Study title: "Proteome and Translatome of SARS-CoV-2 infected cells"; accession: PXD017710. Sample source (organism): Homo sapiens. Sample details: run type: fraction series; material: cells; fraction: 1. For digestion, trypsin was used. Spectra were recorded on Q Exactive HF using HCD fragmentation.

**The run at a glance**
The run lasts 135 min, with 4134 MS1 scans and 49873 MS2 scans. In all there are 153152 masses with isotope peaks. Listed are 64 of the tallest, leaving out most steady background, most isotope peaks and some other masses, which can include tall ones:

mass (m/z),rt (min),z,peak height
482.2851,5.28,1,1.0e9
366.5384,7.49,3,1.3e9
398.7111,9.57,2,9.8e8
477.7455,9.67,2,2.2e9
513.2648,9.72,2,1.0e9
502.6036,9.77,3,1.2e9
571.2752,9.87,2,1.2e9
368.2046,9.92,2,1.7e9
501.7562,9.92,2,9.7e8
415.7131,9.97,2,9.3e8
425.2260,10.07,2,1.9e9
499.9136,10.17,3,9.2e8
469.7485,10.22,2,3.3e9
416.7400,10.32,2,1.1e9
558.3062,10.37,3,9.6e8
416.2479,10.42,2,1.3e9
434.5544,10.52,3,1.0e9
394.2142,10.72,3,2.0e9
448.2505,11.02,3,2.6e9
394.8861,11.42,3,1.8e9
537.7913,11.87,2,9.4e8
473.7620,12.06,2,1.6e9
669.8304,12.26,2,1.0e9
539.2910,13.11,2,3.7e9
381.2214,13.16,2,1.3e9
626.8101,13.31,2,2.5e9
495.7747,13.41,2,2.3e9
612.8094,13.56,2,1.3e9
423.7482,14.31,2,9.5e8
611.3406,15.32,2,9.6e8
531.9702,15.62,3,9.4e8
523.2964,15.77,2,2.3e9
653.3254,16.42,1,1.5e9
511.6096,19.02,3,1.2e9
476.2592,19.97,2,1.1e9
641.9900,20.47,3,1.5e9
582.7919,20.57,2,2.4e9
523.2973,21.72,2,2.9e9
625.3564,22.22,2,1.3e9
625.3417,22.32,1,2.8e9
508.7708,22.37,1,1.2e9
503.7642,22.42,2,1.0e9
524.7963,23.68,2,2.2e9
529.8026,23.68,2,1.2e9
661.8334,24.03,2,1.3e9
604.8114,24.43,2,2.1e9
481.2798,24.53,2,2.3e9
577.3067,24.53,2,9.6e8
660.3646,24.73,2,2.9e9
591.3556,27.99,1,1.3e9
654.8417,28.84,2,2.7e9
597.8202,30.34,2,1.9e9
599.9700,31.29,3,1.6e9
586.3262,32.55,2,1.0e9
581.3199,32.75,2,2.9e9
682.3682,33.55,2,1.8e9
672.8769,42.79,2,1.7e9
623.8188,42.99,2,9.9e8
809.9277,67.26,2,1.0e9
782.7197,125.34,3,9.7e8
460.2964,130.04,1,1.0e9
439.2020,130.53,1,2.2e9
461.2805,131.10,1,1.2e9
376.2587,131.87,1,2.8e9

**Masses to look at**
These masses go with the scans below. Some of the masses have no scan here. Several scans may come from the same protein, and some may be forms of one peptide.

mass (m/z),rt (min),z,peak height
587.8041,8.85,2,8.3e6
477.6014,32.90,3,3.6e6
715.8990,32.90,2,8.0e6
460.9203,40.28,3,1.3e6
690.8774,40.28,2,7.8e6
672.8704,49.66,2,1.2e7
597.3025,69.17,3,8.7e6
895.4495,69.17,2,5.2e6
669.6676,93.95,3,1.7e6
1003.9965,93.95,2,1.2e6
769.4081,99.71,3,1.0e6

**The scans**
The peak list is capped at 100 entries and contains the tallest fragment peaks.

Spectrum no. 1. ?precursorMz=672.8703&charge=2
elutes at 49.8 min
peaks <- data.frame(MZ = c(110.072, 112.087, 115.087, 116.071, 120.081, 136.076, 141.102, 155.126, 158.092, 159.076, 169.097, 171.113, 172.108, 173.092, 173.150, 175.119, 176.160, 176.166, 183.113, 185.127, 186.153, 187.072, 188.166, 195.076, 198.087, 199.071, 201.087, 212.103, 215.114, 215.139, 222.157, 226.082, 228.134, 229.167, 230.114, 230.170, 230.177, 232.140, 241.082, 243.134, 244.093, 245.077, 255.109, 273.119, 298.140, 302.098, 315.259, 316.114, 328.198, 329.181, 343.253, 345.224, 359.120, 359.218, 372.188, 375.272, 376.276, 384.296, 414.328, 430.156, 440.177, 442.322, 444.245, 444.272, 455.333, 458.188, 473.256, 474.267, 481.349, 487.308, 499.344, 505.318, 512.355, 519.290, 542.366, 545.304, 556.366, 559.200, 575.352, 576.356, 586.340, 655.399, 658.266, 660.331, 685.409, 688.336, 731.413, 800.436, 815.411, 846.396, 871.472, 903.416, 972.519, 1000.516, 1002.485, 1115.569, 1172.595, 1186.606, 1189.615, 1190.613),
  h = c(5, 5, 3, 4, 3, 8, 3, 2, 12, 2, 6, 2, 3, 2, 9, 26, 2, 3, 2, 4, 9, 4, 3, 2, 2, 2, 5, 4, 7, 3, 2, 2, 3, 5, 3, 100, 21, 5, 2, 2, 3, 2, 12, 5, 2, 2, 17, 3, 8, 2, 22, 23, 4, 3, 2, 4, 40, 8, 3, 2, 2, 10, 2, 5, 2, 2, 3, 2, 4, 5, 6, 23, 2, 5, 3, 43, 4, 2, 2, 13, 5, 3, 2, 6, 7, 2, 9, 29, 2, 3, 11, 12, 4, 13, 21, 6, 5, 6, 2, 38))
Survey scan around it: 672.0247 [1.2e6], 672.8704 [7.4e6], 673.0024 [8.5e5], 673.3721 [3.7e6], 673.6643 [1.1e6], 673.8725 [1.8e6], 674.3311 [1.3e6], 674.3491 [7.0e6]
Fragment ions: y1 at 175.119; y2 at 232.140; y3 at 345.224; y4 at 474.267; y5 at 545.304; y6 at 660.331; y8 at 846.396; y9 at 903.416; y10 at 1002.485; b1 at 343.253; b2 at 442.322; b3 at 499.344; b4 at 556.366; b5 at 685.409; b6 at 800.436; b7 at 871.472; b8 at 1000.516; y1-NH3 at 158.092; y2-NH3 at 215.114; y3-NH3 at 328.198; a1 at 315.259; a2 at 414.328; a8 at 972.519; int GGE-H2O at 226.082; int GGE at 244.093; int GED at 302.098; int EDA at 316.114; int GGED at 359.120; R-NH3 immonium at 112.087; cleaved tag at 230.170
Putative peptide: (tmt)-IVGGEDAELGR - 99%

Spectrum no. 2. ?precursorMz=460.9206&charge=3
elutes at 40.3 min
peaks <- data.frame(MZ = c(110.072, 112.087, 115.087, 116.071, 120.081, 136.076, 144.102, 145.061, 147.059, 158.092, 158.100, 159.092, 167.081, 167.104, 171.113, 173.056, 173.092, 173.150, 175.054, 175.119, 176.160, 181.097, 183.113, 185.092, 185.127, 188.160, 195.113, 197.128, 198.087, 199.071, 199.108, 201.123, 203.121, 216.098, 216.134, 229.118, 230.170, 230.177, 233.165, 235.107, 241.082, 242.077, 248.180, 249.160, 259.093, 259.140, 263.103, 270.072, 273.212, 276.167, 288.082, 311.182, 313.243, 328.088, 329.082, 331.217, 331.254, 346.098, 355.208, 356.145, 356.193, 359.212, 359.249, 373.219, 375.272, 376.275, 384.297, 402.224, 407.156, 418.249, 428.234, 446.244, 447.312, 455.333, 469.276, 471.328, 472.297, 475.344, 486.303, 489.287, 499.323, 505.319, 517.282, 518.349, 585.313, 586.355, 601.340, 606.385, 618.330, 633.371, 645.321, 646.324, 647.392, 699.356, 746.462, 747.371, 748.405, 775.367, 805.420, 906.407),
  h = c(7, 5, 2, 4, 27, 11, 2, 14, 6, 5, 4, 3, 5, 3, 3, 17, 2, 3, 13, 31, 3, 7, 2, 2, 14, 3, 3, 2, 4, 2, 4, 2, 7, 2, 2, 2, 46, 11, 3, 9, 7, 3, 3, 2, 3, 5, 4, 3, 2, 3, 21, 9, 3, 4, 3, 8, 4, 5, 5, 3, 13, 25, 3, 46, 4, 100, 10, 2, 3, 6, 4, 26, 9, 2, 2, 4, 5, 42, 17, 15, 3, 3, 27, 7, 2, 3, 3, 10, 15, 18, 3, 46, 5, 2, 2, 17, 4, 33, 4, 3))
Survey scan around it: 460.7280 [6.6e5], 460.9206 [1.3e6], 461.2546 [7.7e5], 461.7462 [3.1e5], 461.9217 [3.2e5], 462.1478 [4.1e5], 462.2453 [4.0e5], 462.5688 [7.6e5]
Fragment ions: y1 at 376.275; y2 at 475.344; y3 at 606.385; b1 at 359.212; b2 at 446.244; b3 at 517.282; b4 at 646.324; b5 at 775.367; b6 at 906.407; y1-NH3 at 359.249; b2-H2O at 428.234; a1 at 331.217; a2 at 418.249; a3 at 489.287; a4 at 618.330; a5 at 747.371; cleaved tag at 230.170
Putative peptide: (tmt)-ESAEEMVK(tmt) - 99%

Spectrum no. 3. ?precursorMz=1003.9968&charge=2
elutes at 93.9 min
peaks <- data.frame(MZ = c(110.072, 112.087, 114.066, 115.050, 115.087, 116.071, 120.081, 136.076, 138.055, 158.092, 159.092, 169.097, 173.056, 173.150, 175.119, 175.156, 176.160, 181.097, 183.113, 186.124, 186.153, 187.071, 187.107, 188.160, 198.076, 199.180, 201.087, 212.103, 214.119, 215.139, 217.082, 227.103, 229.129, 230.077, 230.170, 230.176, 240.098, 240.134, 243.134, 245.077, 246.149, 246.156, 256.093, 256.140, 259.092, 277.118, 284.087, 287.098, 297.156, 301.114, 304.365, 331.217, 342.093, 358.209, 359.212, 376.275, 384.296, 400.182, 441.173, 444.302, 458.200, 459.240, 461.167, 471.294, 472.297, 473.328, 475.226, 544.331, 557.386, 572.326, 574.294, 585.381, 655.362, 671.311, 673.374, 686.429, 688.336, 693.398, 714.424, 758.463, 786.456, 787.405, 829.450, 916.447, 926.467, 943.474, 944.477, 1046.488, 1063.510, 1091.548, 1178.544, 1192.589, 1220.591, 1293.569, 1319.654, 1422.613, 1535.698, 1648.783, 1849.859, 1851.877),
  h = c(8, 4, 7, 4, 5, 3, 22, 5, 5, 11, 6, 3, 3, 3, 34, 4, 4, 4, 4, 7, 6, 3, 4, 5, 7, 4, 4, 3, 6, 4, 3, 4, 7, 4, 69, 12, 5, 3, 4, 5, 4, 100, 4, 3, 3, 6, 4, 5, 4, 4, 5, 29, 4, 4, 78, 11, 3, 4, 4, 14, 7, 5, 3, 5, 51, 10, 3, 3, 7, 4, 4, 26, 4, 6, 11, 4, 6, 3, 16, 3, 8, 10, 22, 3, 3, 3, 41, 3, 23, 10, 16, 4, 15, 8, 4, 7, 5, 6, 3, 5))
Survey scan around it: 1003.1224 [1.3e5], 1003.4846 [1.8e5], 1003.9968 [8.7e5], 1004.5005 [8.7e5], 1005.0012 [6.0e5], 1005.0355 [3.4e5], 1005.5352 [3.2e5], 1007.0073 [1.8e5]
Fragment ions: y1 at 175.119; y2 at 246.156; y4 at 475.226; y5 at 574.294; y6 at 688.336; y7 at 787.405; y8 at 916.447; y9 at 1063.510; y10 at 1178.544; y11 at 1293.569; y12 at 1422.613; y13 at 1535.698; y14 at 1648.783; b1 at 359.212; b2 at 472.297; b3 at 585.381; b4 at 714.424; b5 at 829.450; b6 at 944.477; b7 at 1091.548; b8 at 1220.591; b9 at 1319.654; y1-NH3 at 158.092; y2-NH3 at 229.129; y4-NH3 at 458.200; y6-NH3 at 671.311; y9-NH3 at 1046.488; b6-H2O at 926.467; a1 at 331.217; a2 at 444.302; a3 at 557.386; a4 at 686.429; a8 at 1192.589; int VN-CO at 186.124; int DA at 187.071; int VN at 214.119; int IE-CO at 215.139; int ED-CO at 217.082; int ND at 230.077; int IE at 243.134; int ED at 245.077; int FE at 277.118; int NDA at 301.114; int VNDA at 400.182; R-NH3 immonium at 112.087; F immonium at 120.081; cleaved tag at 230.170
Putative peptide: (tmt)-ELIEDDFEVNVNDAR - 99%

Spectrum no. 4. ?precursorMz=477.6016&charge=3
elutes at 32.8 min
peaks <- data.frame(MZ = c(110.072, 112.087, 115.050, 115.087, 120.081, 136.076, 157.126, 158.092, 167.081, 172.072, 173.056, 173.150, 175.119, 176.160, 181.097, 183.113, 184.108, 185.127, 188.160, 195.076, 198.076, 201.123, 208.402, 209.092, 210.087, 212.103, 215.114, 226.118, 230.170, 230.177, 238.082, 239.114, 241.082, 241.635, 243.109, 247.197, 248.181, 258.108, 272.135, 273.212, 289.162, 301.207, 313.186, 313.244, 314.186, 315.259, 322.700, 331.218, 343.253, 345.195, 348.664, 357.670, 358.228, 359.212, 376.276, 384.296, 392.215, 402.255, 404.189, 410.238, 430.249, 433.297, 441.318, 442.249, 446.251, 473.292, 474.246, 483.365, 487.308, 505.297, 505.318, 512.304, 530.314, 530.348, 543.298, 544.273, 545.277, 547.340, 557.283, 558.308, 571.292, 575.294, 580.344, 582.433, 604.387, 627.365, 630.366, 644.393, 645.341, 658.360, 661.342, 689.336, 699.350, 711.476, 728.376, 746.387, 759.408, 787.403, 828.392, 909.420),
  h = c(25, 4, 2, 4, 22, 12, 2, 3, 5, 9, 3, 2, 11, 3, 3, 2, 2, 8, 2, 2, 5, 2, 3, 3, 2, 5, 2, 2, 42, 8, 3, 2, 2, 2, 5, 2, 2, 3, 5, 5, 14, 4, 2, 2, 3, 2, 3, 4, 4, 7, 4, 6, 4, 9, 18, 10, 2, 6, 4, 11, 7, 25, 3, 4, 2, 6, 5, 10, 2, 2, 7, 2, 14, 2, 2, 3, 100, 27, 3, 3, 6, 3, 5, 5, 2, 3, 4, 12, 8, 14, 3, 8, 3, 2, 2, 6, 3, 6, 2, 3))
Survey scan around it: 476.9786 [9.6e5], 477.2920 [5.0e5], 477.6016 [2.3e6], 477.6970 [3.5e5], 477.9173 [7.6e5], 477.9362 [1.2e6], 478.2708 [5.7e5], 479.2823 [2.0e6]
Fragment ions: y1 at 376.276; y2 at 433.297; y3 at 547.340; y4 at 644.393; y4++ at 322.700; b1 at 359.212; b2 at 430.249; b3 at 545.277; b4 at 658.360; b5 at 787.403; y3-NH3 at 530.314; y4-NH3 at 627.365; y4-NH3++ at 314.186; a1 at 331.218; a2 at 402.255; a4 at 630.366; a5 at 759.408; cleaved tag at 230.170
Putative peptide: (tmt)-EADIEPNGK(tmt) - 99%

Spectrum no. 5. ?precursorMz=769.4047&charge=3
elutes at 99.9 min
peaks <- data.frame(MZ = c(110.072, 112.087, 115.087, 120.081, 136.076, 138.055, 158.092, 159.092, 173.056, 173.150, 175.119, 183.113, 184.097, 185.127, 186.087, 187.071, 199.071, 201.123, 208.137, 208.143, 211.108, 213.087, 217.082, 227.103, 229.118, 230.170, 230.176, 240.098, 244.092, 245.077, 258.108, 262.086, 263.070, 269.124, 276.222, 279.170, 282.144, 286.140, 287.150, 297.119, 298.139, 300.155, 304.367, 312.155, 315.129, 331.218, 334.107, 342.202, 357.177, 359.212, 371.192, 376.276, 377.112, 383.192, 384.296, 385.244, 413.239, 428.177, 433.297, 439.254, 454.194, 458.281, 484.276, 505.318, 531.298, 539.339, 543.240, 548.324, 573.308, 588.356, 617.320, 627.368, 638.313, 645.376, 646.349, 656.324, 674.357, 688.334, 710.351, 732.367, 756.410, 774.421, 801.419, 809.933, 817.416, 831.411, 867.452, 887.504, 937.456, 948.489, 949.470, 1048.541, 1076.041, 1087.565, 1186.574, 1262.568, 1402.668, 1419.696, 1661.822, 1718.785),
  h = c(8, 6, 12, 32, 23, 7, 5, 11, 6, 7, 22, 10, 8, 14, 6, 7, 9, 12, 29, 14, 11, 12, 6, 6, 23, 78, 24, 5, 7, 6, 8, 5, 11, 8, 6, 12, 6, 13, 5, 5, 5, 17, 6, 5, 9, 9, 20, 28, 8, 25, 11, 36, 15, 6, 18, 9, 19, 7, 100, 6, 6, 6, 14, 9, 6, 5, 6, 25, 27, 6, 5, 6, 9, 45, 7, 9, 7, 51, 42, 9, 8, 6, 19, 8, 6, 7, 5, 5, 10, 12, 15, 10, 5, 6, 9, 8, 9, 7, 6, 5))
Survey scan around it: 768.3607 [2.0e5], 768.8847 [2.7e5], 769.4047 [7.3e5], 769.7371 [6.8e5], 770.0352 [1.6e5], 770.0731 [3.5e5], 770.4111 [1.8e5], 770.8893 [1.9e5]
Compared with scan 4, this peptide measures about 875.41 Da heavier. The peaks in common include scan 4's b1, y1 and y2.
Fragment ions: y1 at 376.276; y2 at 433.297; y3 at 548.324; y4 at 645.376; y5 at 774.421; y6 at 887.504; y12++ at 809.933; y13++ at 867.452; b1 at 359.212; b2 at 458.281; b3 at 573.308; b4 at 688.334; b5 at 801.419; b6 at 948.489; b8++ at 617.320; b10 at 1419.696; b10++ at 710.351; b12 at 1661.822; b12++ at 831.411; b14++ at 937.456; y3-NH3 at 531.298; y4-H2O at 627.368; y5-H2O at 756.410; b7-NH3 at 1087.565; b10-NH3 at 1402.668; a1 at 331.218; int ADI at 300.155; R-NH3 immonium at 112.087; F immonium at 120.081; cleaved tag at 230.170
Putative peptide: (tmt)-EVDDLFREADIEPN(deam)GK(tmt) - 99%

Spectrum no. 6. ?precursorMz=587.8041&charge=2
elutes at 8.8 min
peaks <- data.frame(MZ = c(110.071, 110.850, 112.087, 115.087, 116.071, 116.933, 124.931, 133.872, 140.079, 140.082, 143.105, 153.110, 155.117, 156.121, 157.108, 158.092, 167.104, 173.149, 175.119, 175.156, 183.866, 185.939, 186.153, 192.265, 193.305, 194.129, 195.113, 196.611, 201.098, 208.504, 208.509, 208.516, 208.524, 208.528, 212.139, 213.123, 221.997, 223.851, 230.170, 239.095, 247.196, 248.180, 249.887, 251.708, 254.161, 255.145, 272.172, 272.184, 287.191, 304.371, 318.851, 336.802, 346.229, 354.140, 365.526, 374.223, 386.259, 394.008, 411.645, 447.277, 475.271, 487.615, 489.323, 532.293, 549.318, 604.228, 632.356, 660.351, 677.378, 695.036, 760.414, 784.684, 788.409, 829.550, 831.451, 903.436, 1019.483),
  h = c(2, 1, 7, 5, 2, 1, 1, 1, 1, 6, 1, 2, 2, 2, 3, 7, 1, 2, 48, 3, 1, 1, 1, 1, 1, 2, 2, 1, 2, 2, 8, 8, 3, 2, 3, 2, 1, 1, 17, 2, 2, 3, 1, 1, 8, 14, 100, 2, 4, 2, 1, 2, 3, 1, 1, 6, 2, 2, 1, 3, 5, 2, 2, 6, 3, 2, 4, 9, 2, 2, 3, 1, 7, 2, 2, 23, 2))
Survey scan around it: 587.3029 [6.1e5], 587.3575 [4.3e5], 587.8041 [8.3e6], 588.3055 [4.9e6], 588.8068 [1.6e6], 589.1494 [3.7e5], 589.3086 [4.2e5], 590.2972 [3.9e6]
Fragment ions: y1 at 175.119; y2 at 272.172; b1 at 287.191; b2 at 374.223; b3 at 475.271; b4 at 532.293; b5 at 660.351; b6 at 788.409; b7 at 903.436; y1-H2O at 157.108; y1-NH3 at 158.092; y2-H2O at 254.161; y2-NH3 at 255.145; a2 at 346.229; a3 at 447.277; a5 at 632.356; a6 at 760.414; R-NH3 immonium at 112.087; cleaved tag at 230.170
Putative peptide: (tmt)-GSTGQQDPR - 99%

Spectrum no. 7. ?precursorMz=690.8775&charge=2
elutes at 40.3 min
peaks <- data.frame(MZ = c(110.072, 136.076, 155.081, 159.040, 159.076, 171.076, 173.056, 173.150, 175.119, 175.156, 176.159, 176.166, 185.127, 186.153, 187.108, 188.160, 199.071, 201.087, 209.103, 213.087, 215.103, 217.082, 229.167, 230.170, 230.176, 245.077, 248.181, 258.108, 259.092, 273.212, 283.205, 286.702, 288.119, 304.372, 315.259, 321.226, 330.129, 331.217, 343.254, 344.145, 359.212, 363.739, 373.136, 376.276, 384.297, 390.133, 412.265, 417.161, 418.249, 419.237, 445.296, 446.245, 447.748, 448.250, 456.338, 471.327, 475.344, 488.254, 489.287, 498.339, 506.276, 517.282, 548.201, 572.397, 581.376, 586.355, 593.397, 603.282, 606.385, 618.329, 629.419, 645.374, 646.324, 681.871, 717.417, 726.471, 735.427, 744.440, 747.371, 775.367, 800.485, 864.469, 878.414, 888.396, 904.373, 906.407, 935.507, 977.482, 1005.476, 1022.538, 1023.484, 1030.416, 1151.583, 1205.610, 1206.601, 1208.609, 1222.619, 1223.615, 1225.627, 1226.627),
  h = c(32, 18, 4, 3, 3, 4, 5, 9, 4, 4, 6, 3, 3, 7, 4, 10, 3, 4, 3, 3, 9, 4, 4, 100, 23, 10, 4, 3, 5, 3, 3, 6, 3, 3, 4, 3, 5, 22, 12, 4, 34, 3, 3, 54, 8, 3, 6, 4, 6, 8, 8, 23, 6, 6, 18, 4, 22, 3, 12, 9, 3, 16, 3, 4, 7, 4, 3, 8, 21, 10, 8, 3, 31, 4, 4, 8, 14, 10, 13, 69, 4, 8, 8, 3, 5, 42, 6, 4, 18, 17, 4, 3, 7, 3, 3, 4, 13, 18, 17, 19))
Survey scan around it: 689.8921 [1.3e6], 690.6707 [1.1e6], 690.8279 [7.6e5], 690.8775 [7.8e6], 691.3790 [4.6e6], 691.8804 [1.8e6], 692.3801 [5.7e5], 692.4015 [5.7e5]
Same neutral mass as scan 2, in a different charge state and at about the same time. Shared peaks include scan 2's b2, b3, b4, b5, b6, y1, y2 and y3.
Fragment ions: y1 at 376.276; y2 at 475.344; y3 at 606.385; y4 at 735.427; y5 at 864.469; y6 at 935.507; y7 at 1022.538; b1 at 359.212; b2 at 446.245; b3 at 517.282; b4 at 646.324; b5 at 775.367; b6 at 906.407; b7 at 1005.476; y4-H2O at 717.417; b6-H2O at 888.396; a1 at 331.217; a2 at 418.249; a3 at 489.287; a4 at 618.329; a5 at 747.371; a6 at 878.414; a7 at 977.482; parent-H2O++ at 681.871; int SA at 159.076; int AE at 201.087; int EE at 259.092; int SAE at 288.119; int AEE at 330.129; int EEM at 390.133; int SAEE at 417.161; cleaved tag at 230.170
Putative peptide: (tmt)-ESAEEMVK(tmt) - 99%

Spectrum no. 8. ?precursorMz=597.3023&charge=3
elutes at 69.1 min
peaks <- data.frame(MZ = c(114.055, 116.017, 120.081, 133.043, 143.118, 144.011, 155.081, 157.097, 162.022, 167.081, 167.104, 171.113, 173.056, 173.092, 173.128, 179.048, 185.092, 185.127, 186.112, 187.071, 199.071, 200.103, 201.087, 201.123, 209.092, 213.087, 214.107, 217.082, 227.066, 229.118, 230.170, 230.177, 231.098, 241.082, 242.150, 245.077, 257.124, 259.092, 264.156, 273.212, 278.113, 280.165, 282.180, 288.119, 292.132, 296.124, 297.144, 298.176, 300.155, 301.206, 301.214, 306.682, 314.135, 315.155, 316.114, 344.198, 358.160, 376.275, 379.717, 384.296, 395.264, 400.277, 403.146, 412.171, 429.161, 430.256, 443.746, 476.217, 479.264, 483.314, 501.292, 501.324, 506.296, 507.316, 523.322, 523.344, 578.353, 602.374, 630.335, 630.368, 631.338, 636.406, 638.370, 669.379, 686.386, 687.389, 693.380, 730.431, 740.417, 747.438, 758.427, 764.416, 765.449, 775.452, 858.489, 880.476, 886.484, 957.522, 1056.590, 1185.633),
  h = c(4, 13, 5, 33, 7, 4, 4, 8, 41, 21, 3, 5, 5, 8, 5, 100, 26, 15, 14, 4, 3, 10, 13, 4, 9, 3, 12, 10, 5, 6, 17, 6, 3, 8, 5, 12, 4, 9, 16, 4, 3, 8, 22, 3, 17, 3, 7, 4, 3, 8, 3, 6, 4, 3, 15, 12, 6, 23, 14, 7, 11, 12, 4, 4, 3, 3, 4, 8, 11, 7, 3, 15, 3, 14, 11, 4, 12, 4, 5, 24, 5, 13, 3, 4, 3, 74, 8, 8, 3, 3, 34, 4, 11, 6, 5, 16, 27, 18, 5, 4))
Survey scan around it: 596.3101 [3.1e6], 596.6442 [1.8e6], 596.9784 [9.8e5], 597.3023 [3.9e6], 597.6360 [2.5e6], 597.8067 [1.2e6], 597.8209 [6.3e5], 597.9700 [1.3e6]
Fragment ions: y1 at 179.048; y2 at 292.132; y4 at 476.217; b1 at 301.206; b2 at 400.277; b3 at 501.324; b4 at 630.368; b5 at 687.389; b6 at 758.427; b7 at 886.484; b8 at 957.522; b9 at 1056.590; b10 at 1185.633; b3-H2O at 483.314; b5-H2O at 669.379; b6-H2O at 740.417; a1 at 273.212; a4 at 602.374; a6 at 730.431; a7 at 858.489; int GAQ at 257.124; int PSI-H2O at 280.165; int TEG at 288.119; int EPS-H2O at 296.124; int PSI at 298.176; int AVE at 300.155; int EPS at 314.135; int VEE at 358.160; C(cam) immonium at 133.043; cleaved tag at 230.170
Putative peptide: (tmt)-AVTEGAQAVEEPSIC(cam) - 99%

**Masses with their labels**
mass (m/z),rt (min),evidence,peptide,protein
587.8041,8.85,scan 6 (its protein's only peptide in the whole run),(tmt)-GSTGQQDPR,RNF185 (rests on one peptide)
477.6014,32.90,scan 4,(tmt)-EADIEPNGK(tmt),CALML4
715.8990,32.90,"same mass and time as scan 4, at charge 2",(tmt)-EADIEPNGK(tmt),CALML4
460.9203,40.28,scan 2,(tmt)-ESAEEMVK(tmt),ESF1
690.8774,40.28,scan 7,(tmt)-ESAEEMVK(tmt),ESF1
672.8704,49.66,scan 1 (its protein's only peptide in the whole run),(tmt)-IVGGEDAELGR,PRSS21 (rests on one peptide)
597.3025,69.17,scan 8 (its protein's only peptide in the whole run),(tmt)-AVTEGAQAVEEPSIC(cam),NDUFS1 (rests on one peptide)
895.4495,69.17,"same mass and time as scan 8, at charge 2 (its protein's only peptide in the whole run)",(tmt)-AVTEGAQAVEEPSIC(cam),NDUFS1 (rests on one peptide)
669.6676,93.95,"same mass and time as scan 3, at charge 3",(tmt)-ELIEDDFEVNVNDAR,ESF1
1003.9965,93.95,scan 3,(tmt)-ELIEDDFEVNVNDAR,ESF1
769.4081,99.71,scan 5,(tmt)-EVDDLFREADIEPN(deam)GK(tmt),CALML4

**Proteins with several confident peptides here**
- Scans 2, 3 and 7: 2 peptides of ESF1 homolog (ESF1, Q9H501). These scans cover residues 613-620 and 747-761 of its 851 residues.
- Scans 4 and 5: 2 peptides of Calmodulin-like protein 4 (CALML4, Q96GE6). These scans cover residues 164-179 of its 196 residues.